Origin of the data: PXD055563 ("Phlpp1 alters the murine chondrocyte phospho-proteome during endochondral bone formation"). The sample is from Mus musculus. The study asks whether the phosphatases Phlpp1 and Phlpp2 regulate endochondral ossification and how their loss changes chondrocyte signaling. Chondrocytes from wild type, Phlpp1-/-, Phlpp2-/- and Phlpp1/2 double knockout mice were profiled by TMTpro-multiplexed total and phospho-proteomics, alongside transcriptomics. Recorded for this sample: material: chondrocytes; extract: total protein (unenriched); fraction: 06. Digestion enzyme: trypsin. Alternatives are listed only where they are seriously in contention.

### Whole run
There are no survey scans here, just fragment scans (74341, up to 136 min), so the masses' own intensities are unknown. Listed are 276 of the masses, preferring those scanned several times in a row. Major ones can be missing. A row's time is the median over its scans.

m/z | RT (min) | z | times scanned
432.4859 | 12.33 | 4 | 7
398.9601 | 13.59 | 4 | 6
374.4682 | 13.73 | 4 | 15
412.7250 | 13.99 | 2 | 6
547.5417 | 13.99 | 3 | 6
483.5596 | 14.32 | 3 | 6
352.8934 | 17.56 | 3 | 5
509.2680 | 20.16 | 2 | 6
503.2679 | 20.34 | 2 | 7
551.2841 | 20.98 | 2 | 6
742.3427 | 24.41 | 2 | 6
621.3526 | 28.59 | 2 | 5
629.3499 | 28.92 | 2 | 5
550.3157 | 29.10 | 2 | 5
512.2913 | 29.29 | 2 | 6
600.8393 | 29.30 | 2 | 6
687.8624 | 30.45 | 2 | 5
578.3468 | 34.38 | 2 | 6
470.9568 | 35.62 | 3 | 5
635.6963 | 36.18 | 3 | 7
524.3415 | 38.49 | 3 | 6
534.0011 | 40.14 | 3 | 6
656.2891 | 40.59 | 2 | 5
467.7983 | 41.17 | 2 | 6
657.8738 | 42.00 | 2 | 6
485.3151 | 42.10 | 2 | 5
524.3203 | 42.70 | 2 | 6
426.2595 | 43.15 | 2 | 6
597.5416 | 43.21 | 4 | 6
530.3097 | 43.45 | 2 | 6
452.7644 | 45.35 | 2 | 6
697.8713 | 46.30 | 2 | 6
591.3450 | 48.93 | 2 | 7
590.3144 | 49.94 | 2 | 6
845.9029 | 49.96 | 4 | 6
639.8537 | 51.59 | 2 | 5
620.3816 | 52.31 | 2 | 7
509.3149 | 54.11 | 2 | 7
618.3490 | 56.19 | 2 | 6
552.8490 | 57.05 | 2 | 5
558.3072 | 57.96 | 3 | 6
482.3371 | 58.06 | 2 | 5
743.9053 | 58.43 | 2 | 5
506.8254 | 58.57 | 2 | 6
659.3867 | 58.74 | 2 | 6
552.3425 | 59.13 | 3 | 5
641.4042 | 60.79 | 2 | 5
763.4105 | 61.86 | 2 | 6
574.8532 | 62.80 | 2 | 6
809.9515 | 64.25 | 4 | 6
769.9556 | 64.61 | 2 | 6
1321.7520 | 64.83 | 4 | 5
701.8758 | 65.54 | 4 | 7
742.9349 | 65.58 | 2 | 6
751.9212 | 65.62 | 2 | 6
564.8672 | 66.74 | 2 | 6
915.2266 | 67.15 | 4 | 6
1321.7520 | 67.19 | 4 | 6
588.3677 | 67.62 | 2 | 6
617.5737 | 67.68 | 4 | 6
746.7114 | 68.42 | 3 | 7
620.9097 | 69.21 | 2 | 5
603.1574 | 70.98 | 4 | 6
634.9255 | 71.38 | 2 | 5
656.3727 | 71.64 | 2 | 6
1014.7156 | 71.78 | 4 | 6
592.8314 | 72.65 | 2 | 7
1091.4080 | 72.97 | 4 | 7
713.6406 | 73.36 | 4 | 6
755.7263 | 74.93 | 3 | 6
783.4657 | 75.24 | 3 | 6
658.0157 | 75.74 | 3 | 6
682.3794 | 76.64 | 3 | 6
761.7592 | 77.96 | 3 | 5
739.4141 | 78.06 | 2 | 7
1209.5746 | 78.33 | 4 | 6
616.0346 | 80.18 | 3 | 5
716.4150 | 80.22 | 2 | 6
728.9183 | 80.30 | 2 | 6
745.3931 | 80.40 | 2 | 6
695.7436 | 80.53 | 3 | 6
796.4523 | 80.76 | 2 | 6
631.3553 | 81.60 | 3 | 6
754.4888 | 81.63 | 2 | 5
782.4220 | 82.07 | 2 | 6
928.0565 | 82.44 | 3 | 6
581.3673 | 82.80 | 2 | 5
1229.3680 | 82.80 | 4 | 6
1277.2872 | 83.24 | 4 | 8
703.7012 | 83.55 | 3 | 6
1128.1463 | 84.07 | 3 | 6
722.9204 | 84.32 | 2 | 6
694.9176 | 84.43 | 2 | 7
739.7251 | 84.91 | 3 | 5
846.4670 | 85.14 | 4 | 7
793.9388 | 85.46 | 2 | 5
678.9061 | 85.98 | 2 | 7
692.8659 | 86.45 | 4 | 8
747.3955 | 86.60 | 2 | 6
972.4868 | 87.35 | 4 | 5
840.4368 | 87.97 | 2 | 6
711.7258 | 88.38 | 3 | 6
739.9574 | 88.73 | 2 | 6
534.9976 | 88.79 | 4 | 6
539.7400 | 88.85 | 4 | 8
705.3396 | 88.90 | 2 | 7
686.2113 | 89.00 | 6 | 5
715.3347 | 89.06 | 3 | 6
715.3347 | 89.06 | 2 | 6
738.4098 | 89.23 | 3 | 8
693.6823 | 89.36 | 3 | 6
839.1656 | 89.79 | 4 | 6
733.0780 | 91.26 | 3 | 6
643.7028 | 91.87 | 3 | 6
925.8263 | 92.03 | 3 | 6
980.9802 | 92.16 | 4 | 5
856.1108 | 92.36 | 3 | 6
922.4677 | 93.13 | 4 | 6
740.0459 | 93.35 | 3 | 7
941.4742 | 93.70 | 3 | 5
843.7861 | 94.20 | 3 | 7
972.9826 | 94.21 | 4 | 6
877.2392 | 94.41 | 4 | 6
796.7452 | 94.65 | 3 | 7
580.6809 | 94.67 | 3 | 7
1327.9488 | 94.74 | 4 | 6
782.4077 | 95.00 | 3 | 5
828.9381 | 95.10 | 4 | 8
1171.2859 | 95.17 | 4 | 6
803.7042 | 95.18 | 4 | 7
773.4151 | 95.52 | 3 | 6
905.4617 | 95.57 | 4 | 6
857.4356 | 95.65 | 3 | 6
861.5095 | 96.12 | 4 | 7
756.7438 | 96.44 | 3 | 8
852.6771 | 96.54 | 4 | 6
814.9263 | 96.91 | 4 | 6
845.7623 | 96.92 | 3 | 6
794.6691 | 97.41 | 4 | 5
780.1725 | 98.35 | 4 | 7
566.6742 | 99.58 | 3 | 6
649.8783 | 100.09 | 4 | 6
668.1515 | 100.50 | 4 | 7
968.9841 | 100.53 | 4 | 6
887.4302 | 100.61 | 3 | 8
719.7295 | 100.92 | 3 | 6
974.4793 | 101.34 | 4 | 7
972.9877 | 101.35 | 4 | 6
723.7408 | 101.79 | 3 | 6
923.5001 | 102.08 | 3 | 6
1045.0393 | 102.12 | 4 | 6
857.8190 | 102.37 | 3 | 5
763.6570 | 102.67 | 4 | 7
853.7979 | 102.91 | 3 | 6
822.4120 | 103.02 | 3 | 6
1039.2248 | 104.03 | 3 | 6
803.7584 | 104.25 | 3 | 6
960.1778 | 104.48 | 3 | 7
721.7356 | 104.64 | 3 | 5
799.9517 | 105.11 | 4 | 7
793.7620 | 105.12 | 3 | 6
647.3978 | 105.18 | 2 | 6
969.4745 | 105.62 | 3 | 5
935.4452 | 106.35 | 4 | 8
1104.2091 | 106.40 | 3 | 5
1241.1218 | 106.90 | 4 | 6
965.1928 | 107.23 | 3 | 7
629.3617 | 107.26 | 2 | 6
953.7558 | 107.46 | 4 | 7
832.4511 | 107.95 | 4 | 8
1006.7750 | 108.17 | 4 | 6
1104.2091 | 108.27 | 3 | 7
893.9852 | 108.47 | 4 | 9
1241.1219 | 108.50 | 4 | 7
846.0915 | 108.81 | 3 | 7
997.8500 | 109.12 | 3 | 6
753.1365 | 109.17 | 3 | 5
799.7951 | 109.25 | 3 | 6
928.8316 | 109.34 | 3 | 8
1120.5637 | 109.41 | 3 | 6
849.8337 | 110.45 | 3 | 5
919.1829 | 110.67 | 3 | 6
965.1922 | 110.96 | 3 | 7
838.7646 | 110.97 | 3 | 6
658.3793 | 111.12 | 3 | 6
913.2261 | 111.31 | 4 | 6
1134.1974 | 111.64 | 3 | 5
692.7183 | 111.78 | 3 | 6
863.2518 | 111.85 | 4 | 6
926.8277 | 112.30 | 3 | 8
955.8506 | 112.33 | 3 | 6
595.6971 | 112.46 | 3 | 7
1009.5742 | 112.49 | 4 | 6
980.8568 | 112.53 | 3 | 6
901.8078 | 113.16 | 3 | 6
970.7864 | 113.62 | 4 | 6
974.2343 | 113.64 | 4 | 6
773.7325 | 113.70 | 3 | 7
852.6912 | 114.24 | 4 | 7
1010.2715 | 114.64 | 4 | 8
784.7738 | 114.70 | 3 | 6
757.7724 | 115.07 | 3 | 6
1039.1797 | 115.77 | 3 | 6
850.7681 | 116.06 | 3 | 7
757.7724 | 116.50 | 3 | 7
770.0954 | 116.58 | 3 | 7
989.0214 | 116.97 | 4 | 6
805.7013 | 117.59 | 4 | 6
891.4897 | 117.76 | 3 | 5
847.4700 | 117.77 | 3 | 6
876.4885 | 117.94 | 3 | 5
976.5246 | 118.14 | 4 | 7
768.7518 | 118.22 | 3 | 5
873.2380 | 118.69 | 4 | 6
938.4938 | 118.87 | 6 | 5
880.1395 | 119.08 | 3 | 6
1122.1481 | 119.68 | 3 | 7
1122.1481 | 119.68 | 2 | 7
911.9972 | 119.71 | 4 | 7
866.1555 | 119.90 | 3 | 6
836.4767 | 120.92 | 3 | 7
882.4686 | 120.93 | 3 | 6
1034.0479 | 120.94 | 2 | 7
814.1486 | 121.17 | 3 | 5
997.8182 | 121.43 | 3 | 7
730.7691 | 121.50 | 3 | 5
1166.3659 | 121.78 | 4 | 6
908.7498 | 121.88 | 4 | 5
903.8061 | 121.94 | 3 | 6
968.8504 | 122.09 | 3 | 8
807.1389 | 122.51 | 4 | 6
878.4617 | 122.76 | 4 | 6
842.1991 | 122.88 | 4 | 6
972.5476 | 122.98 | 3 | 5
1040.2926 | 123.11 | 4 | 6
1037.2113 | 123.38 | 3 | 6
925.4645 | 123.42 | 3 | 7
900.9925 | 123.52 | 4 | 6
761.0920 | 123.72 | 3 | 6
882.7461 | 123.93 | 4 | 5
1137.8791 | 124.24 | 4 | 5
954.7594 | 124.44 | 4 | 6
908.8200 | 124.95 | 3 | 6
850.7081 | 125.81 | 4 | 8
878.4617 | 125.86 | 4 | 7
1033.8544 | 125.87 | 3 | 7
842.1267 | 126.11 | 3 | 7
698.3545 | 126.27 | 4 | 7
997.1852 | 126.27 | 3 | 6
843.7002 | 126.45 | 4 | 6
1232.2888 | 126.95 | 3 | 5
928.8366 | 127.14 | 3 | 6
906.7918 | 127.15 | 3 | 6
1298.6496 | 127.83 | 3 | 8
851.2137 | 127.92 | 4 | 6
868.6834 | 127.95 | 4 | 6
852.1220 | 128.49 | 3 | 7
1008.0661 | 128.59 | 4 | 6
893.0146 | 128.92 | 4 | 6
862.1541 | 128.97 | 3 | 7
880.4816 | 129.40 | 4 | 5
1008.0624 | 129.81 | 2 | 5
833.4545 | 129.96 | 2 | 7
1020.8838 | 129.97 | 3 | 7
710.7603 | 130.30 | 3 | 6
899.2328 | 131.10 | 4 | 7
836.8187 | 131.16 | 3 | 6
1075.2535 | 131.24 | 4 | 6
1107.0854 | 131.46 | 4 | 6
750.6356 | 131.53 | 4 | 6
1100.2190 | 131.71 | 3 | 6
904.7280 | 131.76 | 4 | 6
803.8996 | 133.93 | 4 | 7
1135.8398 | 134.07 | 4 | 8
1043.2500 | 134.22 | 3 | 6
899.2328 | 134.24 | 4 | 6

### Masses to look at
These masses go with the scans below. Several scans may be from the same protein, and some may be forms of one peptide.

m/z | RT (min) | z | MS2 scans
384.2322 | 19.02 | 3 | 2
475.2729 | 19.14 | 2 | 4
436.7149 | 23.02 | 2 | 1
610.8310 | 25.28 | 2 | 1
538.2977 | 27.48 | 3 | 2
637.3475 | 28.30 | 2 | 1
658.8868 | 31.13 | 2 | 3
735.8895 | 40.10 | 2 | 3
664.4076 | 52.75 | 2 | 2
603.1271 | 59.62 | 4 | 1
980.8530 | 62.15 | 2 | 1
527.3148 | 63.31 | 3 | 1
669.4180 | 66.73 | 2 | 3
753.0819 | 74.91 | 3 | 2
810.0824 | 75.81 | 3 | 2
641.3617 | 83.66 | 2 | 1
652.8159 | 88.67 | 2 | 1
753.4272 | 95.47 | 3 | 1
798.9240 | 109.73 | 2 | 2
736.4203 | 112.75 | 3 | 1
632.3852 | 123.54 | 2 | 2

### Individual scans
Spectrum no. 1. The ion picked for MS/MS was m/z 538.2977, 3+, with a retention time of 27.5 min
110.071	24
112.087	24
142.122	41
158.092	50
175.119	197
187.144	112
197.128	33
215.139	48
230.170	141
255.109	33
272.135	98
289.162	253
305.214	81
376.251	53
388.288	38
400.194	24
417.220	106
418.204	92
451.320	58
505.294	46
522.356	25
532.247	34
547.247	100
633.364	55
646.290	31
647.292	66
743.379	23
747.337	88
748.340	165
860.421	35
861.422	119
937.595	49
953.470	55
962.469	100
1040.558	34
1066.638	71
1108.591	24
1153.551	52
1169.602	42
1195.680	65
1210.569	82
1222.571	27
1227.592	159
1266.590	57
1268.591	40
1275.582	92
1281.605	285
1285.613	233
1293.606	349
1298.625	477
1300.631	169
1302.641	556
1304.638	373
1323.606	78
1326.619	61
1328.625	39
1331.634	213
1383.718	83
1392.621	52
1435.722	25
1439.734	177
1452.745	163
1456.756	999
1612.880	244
ID: (tmtpro)-AEK(tmtpro)EEENR
Estimated probability: 90%
Protein: Drebrin-like protein (Dbnl, Q62418)
Labelled peaks: {"112.087": "immonium R-NH3", "158.092": "y1-NH3", "175.119": "y1", "272.135": "y2-NH3", "289.162": "y2", "305.214": "whole tag", "376.251": "b1", "400.194": "y3-H2O", "418.204": "y3", "505.294": "b2", "547.247": "y4", "937.595": "b3", "1066.638": "b4", "1108.591": "y6", "1195.680": "b5", "1612.880": "precursor"}

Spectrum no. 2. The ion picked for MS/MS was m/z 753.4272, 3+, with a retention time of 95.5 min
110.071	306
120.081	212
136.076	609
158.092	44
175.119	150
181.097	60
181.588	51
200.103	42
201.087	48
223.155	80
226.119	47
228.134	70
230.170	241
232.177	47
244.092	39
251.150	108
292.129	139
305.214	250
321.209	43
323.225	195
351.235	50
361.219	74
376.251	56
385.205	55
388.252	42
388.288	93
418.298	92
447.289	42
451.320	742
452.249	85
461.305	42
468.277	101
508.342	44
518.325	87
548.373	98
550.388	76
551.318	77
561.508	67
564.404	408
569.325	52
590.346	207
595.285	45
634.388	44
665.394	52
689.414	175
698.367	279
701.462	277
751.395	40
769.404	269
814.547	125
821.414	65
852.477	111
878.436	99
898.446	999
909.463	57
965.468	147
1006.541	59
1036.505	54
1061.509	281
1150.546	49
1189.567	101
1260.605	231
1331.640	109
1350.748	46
ID: (tmtpro)-YTEAEYQAAILHLK(tmtpro)
Estimated probability: 99%
Protein: Isoform 5 of Formin-1 (Fmn1, Q05860-5) (or a close relative)
Labelled peaks: {"110.071": "immonium H", "136.076": "immonium Y", "200.103": "internal-QA", "201.087": "internal-EA", "223.155": "internal-LH-CO", "251.150": "internal-LH", "292.129": "internal-YQ", "305.214": "whole tag", "351.235": "y3(2+)", "451.320": "y1", "468.277": "b1", "551.318": "b2-H2O", "564.404": "y2", "569.325": "b2", "698.367": "b3", "701.462": "y3", "751.395": "b4-H2O", "769.404": "b4", "814.547": "y4", "898.446": "b5", "1061.509": "b6", "1189.567": "b7", "1260.605": "b8", "1331.640": "b9"}

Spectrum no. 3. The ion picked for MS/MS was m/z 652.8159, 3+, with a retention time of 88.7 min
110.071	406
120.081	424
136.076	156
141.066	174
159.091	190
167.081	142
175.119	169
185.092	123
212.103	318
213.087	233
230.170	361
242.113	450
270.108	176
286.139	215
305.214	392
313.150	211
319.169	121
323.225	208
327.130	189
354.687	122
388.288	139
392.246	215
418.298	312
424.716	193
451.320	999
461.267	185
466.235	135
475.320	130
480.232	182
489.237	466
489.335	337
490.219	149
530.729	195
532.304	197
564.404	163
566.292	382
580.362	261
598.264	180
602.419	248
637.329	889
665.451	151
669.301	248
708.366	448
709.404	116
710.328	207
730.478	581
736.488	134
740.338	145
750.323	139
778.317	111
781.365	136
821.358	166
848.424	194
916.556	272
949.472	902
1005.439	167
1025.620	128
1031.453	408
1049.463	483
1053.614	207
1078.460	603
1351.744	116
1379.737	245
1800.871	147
ID: unknown

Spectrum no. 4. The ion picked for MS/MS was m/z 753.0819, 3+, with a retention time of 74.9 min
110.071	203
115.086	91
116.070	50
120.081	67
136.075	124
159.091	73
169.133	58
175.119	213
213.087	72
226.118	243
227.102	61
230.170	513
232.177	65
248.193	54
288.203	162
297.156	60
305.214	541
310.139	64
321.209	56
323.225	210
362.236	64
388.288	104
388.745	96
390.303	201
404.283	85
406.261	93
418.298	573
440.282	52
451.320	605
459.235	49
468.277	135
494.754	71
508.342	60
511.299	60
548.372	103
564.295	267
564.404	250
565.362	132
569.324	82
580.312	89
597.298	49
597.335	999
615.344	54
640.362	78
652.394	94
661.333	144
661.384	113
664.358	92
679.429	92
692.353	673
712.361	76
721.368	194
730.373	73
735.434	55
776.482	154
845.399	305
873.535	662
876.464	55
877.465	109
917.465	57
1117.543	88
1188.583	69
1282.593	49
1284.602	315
ID: (tmtpro)-GSDQPQAEAPVPPDLK(tmtpro)
Estimated probability: 99%
Protein: Isoform 5 of Formin-1 (Fmn1, Q05860-5)
Labelled peaks: {"297.156": "internal-PQA", "305.214": "whole tag", "310.139": "internal-PPD", "362.236": "b1", "388.745": "y4(2+)", "451.320": "y1", "564.295": "b3", "564.404": "y2", "664.358": "a4", "679.429": "y3", "692.353": "b4", "776.482": "y4", "873.535": "y5", "917.465": "b6", "1117.543": "b8", "1188.583": "b9"}

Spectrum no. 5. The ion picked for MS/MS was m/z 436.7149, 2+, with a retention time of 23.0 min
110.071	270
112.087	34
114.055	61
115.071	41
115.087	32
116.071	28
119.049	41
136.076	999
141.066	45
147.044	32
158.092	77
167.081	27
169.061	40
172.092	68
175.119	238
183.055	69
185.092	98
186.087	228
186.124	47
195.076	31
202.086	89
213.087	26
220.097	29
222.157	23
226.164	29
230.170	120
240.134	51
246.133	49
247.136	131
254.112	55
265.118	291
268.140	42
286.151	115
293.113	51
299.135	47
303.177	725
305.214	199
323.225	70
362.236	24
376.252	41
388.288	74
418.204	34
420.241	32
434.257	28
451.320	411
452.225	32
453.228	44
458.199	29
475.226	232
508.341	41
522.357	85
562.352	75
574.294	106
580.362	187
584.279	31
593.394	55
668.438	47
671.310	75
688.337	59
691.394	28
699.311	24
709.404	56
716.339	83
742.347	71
ID: (ac)-AANVGDQR
Estimated probability: 99%
Protein: Leukocyte receptor cluster (LRC) member 8 (Leng8, D3YWS8)
Labelled peaks: {"112.087": "immonium R-NH3", "114.055": "b1", "158.092": "y1-NH3", "167.081": "b2-H2O", "175.119": "y1", "185.092": "b2", "286.151": "y2-NH3", "299.135": "b3", "303.177": "y2", "418.204": "y3", "458.199": "y4-NH3", "475.226": "y4", "574.294": "y5", "671.310": "y6-NH3", "688.337": "y6", "742.347": "y7-NH3"}

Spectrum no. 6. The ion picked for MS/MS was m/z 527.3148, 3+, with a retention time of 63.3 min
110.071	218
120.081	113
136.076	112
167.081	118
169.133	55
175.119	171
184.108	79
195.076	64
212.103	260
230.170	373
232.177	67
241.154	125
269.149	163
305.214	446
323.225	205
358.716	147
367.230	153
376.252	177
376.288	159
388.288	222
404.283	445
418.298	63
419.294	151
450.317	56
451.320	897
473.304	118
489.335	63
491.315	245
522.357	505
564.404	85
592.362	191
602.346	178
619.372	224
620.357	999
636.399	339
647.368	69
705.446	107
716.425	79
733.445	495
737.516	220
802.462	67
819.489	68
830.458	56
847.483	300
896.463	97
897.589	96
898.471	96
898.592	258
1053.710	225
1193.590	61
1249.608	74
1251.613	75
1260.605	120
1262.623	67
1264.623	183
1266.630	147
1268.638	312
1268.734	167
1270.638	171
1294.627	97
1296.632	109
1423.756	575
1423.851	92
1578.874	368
ID: (tmtpro)-VSELNPNAK(tmtpro)
Estimated probability: 99%
Protein: La-related protein 4B (Larp4b, Q6A0A2)
Labelled peaks: {"184.108": "internal-NP-CO", "212.103": "internal-NP", "305.214": "whole tag", "358.716": "y4-NH3(2+)", "367.230": "y4(2+)", "376.288": "a1", "404.283": "b1", "451.320": "y1", "473.304": "b2-H2O", "491.315": "b2", "522.357": "y2", "592.362": "a3", "602.346": "b3-H2O", "619.372": "y3-NH3", "620.357": "b3", "636.399": "y3", "705.446": "a4", "716.425": "y4-NH3", "733.445": "b4", "819.489": "a5", "830.458": "b5-NH3", "847.483": "b5"}

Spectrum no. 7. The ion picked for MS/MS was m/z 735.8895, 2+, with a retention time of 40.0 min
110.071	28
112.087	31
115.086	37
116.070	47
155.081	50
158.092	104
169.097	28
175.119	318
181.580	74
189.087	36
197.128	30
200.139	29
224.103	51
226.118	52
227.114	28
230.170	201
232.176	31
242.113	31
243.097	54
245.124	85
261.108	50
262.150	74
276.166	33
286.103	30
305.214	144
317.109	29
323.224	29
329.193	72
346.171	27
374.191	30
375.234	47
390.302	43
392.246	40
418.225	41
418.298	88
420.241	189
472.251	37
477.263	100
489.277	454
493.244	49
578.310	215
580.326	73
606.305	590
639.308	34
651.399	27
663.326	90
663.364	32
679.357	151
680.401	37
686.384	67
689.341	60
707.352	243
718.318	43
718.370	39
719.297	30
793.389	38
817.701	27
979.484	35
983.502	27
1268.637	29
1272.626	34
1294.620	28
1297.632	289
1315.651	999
ID: (tmtpro)-STSVESSNLSR
Estimated probability: 98%
Protein: Predicted gene, EG210853 (Zfp947, Q8BIQ6)
Labelled peaks: {"112.087": "immonium R-NH3", "158.092": "y1-NH3", "175.119": "y1", "245.124": "y2-NH3", "262.150": "y2", "305.214": "whole tag", "375.234": "y3", "392.246": "b1", "472.251": "y4-NH3", "489.277": "y4", "580.326": "b3"}

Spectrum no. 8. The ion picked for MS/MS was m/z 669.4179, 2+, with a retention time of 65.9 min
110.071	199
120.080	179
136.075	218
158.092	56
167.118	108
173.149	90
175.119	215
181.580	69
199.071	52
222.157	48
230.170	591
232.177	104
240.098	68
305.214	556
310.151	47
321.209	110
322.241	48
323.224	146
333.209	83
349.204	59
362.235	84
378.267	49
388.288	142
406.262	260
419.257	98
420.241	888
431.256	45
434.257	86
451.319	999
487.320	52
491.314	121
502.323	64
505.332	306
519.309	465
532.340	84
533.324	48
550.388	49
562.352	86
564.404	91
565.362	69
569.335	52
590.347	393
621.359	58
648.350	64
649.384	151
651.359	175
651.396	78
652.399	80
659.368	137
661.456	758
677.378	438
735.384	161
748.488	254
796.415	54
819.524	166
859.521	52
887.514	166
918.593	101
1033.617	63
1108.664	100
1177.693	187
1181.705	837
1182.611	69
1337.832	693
ID: (tmtpro)-DVASPLK(tmtpro)
Estimated probability: 99%
Protein: Nucleoporin NUP188 (Nup188, Q6ZQH8)
Labelled peaks: {"305.214": "whole tag", "420.241": "b1", "451.319": "y1", "491.314": "a2", "519.309": "b2", "562.352": "a3", "564.404": "y2", "590.347": "b3", "649.384": "a4", "659.368": "b4-H2O", "661.456": "y3", "677.378": "b4", "748.488": "y4", "819.524": "y5", "859.521": "a6", "887.514": "b6", "918.593": "y6", "1337.832": "precursor"}

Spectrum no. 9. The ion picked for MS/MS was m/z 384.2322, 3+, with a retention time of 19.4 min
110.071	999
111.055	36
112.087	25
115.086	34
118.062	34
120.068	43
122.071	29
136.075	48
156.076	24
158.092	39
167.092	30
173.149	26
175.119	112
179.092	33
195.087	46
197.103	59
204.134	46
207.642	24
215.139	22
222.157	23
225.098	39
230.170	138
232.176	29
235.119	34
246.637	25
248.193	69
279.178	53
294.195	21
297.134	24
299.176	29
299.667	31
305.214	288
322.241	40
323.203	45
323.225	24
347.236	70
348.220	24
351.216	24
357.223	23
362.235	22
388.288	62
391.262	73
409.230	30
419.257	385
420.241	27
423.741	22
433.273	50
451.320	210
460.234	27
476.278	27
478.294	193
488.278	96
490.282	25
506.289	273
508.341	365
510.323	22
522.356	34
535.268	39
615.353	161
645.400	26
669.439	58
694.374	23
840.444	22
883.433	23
ID: no peptide assigned

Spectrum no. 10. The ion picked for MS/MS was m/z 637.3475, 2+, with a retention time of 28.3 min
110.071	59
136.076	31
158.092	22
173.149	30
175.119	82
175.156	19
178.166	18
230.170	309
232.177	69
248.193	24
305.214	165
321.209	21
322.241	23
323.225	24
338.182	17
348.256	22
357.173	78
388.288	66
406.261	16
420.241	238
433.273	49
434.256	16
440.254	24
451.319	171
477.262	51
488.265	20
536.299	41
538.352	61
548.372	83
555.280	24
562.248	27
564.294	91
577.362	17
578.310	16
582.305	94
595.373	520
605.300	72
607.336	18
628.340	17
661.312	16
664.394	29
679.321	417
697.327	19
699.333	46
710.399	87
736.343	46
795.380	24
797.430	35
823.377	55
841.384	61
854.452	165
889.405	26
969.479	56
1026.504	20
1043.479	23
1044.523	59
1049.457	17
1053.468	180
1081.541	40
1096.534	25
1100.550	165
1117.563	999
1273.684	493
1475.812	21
ID: (tmtpro)-DGSN(deam)GSK(tmtpro)
Estimated probability: 99%
Protein: Nucleoporin NUP188 (Nup188, Q6ZQH8)
Labelled peaks: {"305.214": "whole tag", "420.241": "b1", "451.319": "y1", "477.262": "b2", "536.299": "a3", "538.352": "y2", "564.294": "b3", "577.362": "y3-H2O", "595.373": "y3", "628.340": "precursor-H2O(2+)", "661.312": "b4-H2O", "679.321": "b4", "710.399": "y4", "736.343": "b5", "795.380": "a6", "797.430": "y5", "823.377": "b6", "854.452": "y6", "1273.684": "precursor"}

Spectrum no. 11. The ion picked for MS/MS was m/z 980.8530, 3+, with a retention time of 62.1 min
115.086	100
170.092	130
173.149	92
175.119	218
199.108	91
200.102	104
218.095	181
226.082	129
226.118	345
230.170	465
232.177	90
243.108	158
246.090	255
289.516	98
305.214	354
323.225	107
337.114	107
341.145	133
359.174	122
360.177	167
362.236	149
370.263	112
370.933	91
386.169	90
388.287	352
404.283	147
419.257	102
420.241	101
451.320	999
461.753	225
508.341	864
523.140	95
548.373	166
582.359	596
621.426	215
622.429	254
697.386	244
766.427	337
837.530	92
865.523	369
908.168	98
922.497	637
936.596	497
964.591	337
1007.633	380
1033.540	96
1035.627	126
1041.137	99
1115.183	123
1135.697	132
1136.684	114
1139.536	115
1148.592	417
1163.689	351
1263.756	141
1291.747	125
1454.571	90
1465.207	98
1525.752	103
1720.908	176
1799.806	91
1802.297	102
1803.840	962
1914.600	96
ID: no confident match

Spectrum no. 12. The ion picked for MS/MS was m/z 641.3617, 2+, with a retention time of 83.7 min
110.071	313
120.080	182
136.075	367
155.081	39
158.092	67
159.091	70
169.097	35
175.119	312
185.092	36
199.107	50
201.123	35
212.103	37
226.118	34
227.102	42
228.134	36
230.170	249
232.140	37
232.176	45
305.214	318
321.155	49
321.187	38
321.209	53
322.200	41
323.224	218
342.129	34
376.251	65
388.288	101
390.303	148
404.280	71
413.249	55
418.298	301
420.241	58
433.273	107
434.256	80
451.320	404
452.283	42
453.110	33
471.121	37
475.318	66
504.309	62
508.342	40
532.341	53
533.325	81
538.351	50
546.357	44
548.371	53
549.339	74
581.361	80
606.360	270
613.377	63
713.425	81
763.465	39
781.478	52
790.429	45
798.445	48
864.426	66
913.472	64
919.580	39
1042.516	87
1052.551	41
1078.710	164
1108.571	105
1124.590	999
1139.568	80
ID: (tmtpro)-IYLSYYR
Estimated probability: 85%
Could also be: another sequence or form (prob. 15%)
Protein: Vacuolar protein sorting-associated protein 52 homolog (Vps52, Q8C754)
Labelled peaks: {"136.075": "immonium Y", "158.092": "y1-NH3", "175.119": "y1", "305.214": "whole tag", "321.155": "y2-NH3", "390.303": "a1", "418.298": "b1", "581.361": "b2", "763.465": "b4-H2O", "781.478": "b4", "864.426": "y6"}

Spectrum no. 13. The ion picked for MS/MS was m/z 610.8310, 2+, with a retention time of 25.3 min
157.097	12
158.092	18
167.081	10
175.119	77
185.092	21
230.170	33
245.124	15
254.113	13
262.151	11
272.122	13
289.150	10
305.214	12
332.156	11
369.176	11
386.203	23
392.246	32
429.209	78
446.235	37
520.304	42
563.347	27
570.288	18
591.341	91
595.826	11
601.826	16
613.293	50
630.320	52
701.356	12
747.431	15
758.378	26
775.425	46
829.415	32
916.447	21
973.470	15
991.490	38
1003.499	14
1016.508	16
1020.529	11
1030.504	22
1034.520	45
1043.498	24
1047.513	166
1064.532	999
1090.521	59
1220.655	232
ID: (tmtpro)-SAGAPSPSSR
Estimated probability: 99%
Protein: Drebrin-like protein (Dbnl, Q62418)
Labelled peaks: {"158.092": "y1-NH3", "175.119": "y1", "245.124": "y2-NH3", "254.113": "internal-SPS-H2O", "262.151": "y2", "272.122": "internal-SPS", "305.214": "whole tag", "332.156": "y3-NH3", "369.176": "internal-PSPS", "392.246": "b1", "429.209": "y4-NH3", "446.235": "y4", "520.304": "b3", "563.347": "a4", "591.341": "b4", "601.826": "precursor-H2O(2+)", "613.293": "y6-NH3", "630.320": "y6", "701.356": "y7", "747.431": "a6", "758.378": "y8", "775.425": "b6", "829.415": "y9", "1220.655": "precursor"}

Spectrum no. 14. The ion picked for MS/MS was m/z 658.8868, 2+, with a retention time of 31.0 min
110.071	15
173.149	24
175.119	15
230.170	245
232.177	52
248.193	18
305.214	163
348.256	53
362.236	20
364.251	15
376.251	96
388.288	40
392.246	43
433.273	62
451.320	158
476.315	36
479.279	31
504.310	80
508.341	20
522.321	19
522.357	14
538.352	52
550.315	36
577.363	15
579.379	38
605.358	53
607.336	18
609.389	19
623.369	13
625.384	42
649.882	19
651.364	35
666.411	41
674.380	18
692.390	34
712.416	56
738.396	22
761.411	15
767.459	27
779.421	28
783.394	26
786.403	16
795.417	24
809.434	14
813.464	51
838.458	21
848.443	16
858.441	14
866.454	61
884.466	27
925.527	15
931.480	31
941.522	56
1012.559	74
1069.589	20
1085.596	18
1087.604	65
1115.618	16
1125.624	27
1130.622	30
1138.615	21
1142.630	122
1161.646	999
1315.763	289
ID: (tmtpro)-AGATSSSK(tmtpro)
Estimated probability: 99%
Protein: Leukocyte receptor cluster (LRC) member 8 (Leng8, D3YWS8)
Labelled peaks: {"305.214": "whole tag", "348.256": "a1", "376.251": "b1", "433.273": "b2", "451.320": "y1", "476.315": "a3", "504.310": "b3", "538.352": "y2", "577.363": "a4", "605.358": "b4", "625.384": "y3", "649.882": "precursor-H2O(2+)", "674.380": "b5-H2O", "692.390": "b5", "712.416": "y4", "761.411": "b6-H2O", "779.421": "b6", "813.464": "y5", "838.458": "a7", "848.443": "b7-H2O", "866.454": "b7", "941.522": "y7"}

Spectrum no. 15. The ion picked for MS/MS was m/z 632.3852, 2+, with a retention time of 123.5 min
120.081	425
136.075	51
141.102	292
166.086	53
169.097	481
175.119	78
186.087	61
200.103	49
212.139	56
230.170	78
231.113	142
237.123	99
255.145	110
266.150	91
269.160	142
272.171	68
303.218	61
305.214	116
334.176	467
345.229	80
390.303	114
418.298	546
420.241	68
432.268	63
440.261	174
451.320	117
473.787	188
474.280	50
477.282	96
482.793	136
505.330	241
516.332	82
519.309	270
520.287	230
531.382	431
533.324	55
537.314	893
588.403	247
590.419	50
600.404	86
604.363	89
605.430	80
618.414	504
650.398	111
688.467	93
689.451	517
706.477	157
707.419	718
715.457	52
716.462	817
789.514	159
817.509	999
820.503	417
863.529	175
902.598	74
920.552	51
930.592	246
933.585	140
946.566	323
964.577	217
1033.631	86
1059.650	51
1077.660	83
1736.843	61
ID: (tmtpro)-LSLAQLPAF
Estimated probability: 99%
Protein: Leukocyte receptor cluster (LRC) member 8 (Leng8, D3YWS8)
Labelled peaks: {"120.081": "immonium F", "166.086": "y1", "237.123": "y2", "305.214": "whole tag", "334.176": "y3", "390.303": "a1", "418.298": "b1", "505.330": "b2", "590.419": "a3", "600.404": "b3-H2O", "618.414": "b3", "689.451": "b4", "789.514": "a5", "817.509": "b5", "902.598": "a6", "930.592": "b6"}
Probably co-isolated: (tmtpro)-LLGQFTLIGIPPAPR (3+, m/z 633.06): y1 175.119, y2 272.171, y4 440.261, b2 531.382, y5 537.314, b3 588.403, y6 650.398, y7 707.419, b4 716.462, y8 820.503, b5 863.529, y9 933.585, b6 964.577, b7 1077.660

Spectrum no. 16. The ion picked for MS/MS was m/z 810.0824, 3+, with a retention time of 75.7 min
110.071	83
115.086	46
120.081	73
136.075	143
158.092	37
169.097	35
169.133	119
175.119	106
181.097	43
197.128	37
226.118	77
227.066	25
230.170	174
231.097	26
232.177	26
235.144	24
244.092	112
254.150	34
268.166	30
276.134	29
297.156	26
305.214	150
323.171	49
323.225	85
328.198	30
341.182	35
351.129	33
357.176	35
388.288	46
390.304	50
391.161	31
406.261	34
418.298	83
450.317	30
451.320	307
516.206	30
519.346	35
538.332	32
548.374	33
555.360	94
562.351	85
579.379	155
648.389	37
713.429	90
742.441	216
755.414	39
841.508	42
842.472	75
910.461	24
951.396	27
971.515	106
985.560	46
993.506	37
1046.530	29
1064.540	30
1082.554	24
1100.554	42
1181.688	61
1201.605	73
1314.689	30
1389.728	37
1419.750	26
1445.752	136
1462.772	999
ID: ESTSFQDVGPQAPVGSVYQK(tmtpro)
Estimated probability: 90%
Protein: Drebrin-like protein (Dbnl, Q62418)
Labelled peaks: {"120.081": "immonium F", "136.075": "immonium Y", "254.150": "internal-VGP", "268.166": "internal-APV", "297.156": "internal-PQA", "305.214": "whole tag", "341.182": "internal-PVGS", "391.161": "internal-FQD", "451.320": "y1", "562.351": "y2-NH3", "579.379": "y2", "742.441": "y3", "841.508": "y4", "951.396": "b9", "985.560": "y6", "1181.688": "y8"}

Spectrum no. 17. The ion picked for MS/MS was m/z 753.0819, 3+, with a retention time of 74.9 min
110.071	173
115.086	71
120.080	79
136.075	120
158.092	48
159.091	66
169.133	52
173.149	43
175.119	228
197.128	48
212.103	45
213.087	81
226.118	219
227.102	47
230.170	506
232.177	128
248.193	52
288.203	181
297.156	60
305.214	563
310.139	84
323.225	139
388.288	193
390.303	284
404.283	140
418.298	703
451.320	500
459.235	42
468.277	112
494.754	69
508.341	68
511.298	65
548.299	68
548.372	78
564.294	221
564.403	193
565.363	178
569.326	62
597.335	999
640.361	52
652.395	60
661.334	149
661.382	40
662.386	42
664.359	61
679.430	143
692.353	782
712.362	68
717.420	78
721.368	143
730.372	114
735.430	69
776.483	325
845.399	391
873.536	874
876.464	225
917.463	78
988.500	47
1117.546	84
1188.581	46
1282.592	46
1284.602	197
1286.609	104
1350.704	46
The same precursor as scan 4 and at about the same time. The peaks in common include that scan's b6, b8, b9, y1, y2, y3, y4 and y5.
ID: (tmtpro)-GSDQPQAEAPVPPDLK(tmtpro)
Estimated probability: 99%
Protein: Isoform 5 of Formin-1 (Fmn1, Q05860-5)
Labelled peaks: {"297.156": "internal-PQA", "305.214": "whole tag", "310.139": "internal-PPD", "451.320": "y1", "564.294": "b3", "564.403": "y2", "664.359": "a4", "679.430": "y3", "692.353": "b4", "776.483": "y4", "873.536": "y5", "917.463": "b6", "988.500": "b7", "1117.546": "b8", "1188.581": "b9"}

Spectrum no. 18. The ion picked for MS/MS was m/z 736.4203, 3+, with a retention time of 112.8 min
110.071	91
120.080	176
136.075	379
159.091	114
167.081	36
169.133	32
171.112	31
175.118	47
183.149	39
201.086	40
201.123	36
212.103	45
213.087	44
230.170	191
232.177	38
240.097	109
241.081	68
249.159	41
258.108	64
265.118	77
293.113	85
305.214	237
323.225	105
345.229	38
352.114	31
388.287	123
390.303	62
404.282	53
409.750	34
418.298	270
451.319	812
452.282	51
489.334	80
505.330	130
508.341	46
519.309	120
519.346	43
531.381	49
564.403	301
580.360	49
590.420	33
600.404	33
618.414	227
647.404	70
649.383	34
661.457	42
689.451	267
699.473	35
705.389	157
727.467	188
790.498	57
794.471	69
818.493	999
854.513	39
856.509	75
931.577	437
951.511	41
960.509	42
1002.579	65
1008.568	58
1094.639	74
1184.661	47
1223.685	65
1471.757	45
ID: (tmtpro)-LSLAEIYEQEYLK(tmtpro)
Estimated probability: 99%
Protein: U3 small nucleolar ribonucleoprotein protein MPP10 (Mphosph10, Q810V0)
Labelled peaks: {"136.075": "immonium Y", "201.086": "internal-AE", "201.123": "internal-SL", "240.097": "internal-EQ-H2O", "258.108": "internal-EQ", "265.118": "internal-YE-CO", "293.113": "internal-YE", "305.214": "whole tag", "390.303": "a1", "418.298": "b1", "451.319": "y1", "505.330": "b2", "564.403": "y2", "590.420": "a3", "600.404": "b3-H2O", "618.414": "b3", "661.457": "a4", "689.451": "b4", "727.467": "y3", "790.498": "a5", "818.493": "b5", "856.509": "y4", "931.577": "b6", "1094.639": "b7", "1223.685": "b8"}

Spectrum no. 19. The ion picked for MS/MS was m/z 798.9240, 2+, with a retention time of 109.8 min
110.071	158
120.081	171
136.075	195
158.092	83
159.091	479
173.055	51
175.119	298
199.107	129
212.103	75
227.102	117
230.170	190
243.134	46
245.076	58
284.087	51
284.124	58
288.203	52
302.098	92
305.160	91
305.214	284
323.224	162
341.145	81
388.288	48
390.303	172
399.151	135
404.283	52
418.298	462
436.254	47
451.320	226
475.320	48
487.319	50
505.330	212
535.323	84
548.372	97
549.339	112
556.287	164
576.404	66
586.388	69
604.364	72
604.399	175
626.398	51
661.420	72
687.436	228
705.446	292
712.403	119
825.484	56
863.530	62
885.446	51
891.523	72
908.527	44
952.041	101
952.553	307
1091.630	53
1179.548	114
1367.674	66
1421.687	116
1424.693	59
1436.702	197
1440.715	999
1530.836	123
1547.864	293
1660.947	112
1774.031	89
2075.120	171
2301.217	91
ID: (tmtpro)-IMYLSEAYFR
Estimated probability: 99%
Protein: Sulfide:quinone oxidoreductase, mitochondrial (Sqor, Q9R112)
Labelled peaks: {"120.081": "immonium F", "136.075": "immonium Y", "158.092": "y1-NH3", "175.119": "y1", "305.160": "y2-NH3", "305.214": "whole tag", "390.303": "a1", "418.298": "b1", "549.339": "b2", "556.287": "y4", "712.403": "b3", "825.484": "b4", "885.446": "y7", "1179.548": "y9"}

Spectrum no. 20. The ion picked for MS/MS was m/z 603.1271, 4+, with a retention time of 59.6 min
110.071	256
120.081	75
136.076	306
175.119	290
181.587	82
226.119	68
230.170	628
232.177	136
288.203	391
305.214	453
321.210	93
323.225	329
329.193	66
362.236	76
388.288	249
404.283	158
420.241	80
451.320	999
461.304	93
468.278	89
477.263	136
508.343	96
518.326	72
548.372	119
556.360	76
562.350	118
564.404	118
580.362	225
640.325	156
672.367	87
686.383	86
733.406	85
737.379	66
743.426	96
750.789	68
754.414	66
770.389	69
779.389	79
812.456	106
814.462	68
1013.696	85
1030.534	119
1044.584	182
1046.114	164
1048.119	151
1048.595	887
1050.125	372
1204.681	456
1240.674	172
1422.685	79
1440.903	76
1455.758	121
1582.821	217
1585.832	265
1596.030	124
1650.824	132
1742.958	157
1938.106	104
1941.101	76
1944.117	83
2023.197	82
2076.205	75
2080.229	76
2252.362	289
ID: (tmtpro)-K(tmtpro)K(tmtpro)PLSEAYEK(tmtpro)
Estimated probability: 99%
Protein: Isoform 5 of Formin-1 (Fmn1, Q05860-5) (or a close relative)
Labelled peaks: {"136.076": "immonium Y", "305.214": "whole tag", "451.320": "y1", "556.360": "b7(3+)", "562.350": "y2-H2O", "580.362": "y2", "743.426": "y3", "814.462": "y4", "1030.534": "y6", "1240.674": "y8", "1596.030": "b6"}

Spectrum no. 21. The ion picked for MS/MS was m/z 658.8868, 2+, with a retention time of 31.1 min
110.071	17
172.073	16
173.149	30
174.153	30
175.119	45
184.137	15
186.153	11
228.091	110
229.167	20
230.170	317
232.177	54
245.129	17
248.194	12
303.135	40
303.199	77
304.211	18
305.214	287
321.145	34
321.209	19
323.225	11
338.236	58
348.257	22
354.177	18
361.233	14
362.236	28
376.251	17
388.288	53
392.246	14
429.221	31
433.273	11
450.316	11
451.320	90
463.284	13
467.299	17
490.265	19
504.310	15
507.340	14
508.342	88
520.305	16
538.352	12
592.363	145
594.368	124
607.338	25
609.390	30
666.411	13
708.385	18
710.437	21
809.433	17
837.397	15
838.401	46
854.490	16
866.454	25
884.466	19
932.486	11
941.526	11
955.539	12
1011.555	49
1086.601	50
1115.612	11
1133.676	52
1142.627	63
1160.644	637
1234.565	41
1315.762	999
ID: (tmtpro)-GTGSTTGK(tmtpro)
Estimated probability: 90%
Protein: Peptidyl-prolyl cis-trans isomerase D (Ppid, Q9CR16)
Labelled peaks: {"305.214": "whole tag", "362.236": "b1", "451.320": "y1", "463.284": "b2", "508.342": "y2", "520.305": "b3", "592.363": "y3-NH3", "607.338": "b4", "609.390": "y3", "708.385": "b5", "710.437": "y4", "809.433": "b6", "854.490": "y6", "866.454": "b7", "955.539": "y7"}

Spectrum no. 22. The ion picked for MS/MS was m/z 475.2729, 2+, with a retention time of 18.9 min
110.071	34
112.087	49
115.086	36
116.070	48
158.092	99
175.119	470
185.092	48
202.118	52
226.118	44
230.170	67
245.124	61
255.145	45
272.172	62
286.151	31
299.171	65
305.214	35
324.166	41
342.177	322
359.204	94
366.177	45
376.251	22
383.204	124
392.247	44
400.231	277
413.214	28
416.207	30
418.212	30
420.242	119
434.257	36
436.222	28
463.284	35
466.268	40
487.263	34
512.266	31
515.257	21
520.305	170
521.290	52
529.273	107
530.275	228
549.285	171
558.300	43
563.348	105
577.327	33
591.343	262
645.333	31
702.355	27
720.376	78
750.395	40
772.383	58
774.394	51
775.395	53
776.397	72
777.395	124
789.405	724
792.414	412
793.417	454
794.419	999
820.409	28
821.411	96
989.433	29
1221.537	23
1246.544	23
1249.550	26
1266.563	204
ID: (tmtpro)-SAGAPSR
Estimated probability: 95%
Protein: a variant or close relative of Drebrin-like protein (Dbnl, Q62418)
Labelled peaks: {"112.087": "immonium R-NH3", "158.092": "y1-NH3", "175.119": "y1", "226.118": "internal-GAP", "245.124": "y2-NH3", "305.214": "whole tag", "342.177": "y3-NH3", "359.204": "y3", "392.247": "b1", "413.214": "y4-NH3", "463.284": "b2", "466.268": "precursor-H2O(2+)", "487.263": "y5", "520.305": "b3", "558.300": "y6", "563.348": "a4", "591.343": "b4"}

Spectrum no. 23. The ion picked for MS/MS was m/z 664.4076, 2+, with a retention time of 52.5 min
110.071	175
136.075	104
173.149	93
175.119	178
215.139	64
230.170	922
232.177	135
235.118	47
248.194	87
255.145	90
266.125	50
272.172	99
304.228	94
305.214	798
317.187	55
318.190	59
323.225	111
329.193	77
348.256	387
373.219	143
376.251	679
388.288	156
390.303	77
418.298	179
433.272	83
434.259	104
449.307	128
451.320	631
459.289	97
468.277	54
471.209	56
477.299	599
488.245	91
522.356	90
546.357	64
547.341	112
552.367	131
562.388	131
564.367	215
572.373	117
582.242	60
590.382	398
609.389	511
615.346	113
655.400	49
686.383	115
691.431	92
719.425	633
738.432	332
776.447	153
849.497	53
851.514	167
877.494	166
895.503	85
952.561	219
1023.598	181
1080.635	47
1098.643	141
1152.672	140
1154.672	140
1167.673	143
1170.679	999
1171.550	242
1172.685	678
ID: (tmtpro)-ATLTADK(tmtpro)
Estimated probability: 30%
Could also be: (tmtpro)-ATITADK(tmtpro) (prob. 30%); another sequence or form (prob. 40%)
Protein: Igh protein (Igh, Q8VCX4), if the peptide is right
Labelled peaks (best match): {"305.214": "whole tag", "348.256": "a1", "376.251": "b1", "449.307": "a2", "451.320": "y1", "459.289": "b2-H2O", "477.299": "b2", "562.388": "a3", "572.373": "b3-H2O", "590.382": "b3", "655.400": "precursor-H2O(2+)", "691.431": "b4", "738.432": "y4", "849.497": "a6", "851.514": "y5", "877.494": "b6", "952.561": "y6"}

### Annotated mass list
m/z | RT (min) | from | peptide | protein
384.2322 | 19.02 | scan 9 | unlabelled | -
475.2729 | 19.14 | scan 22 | (tmtpro)-SAGAPSR | a variant or close relative of Dbnl
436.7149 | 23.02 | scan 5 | (ac)-AANVGDQR | Leng8
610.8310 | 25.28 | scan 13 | (tmtpro)-SAGAPSPSSR | Dbnl
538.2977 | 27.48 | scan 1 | (tmtpro)-AEK(tmtpro)EEENR | Dbnl
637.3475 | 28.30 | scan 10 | (tmtpro)-DGSN(deam)GSK(tmtpro) | Nup188
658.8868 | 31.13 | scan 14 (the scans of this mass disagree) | (tmtpro)-AGATSSSK(tmtpro) | Leng8
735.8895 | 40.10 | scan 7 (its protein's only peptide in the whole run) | (tmtpro)-STSVESSNLSR | Zfp947 (rests on one peptide)
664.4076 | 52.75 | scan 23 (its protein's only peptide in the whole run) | (tmtpro)-ATLTADK(tmtpro) (only a guess) | Igh, if the peptide is right (rests on one peptide)
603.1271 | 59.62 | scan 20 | (tmtpro)-K(tmtpro)K(tmtpro)PLSEAYEK(tmtpro) | Fmn1 (or a close relative)
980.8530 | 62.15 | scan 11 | unlabelled | -
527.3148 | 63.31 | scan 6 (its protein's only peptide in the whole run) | (tmtpro)-VSELNPNAK(tmtpro) | Larp4b (rests on one peptide)
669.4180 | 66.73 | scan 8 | (tmtpro)-DVASPLK(tmtpro) | Nup188
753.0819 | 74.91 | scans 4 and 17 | (tmtpro)-GSDQPQAEAPVPPDLK(tmtpro) | Fmn1
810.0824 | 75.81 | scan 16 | ESTSFQDVGPQAPVGSVYQK(tmtpro) | Dbnl
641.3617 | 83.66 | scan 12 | (tmtpro)-IYLSYYR | Vps52
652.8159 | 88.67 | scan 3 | unlabelled | -
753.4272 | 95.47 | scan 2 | (tmtpro)-YTEAEYQAAILHLK(tmtpro) | Fmn1 (or a close relative)
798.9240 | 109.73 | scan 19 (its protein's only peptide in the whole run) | (tmtpro)-IMYLSEAYFR | Sqor (rests on one peptide)
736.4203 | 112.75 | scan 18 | (tmtpro)-LSLAEIYEQEYLK(tmtpro) | Mphosph10
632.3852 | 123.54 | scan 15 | (tmtpro)-LSLAQLPAF | Leng8

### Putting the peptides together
- Scans 1, 13, 16 and 22: 4 peptides of Drebrin-like protein (Dbnl, Q62418) or of its close relatives.
- Scans 2, 4, 17 and 20: 3 peptides of Isoform 5 of Formin-1 (Fmn1, Q05860-5). These scans cover residues 77-92, 493-506 and 816-825 of its 1204 residues. 2 of the peptides could also come from a close relative.
- Scans 5, 14 and 15: 3 peptides of Leukocyte receptor cluster (LRC) member 8 (Leng8, D3YWS8). These scans cover residues 2-9, 52-59 and 793-801 of its 801 residues.
- Scans 8 and 10: 2 peptides of Nucleoporin NUP188 (Nup188, Q6ZQH8). These scans cover residues 66-72 and 943-949 of its 1759 residues.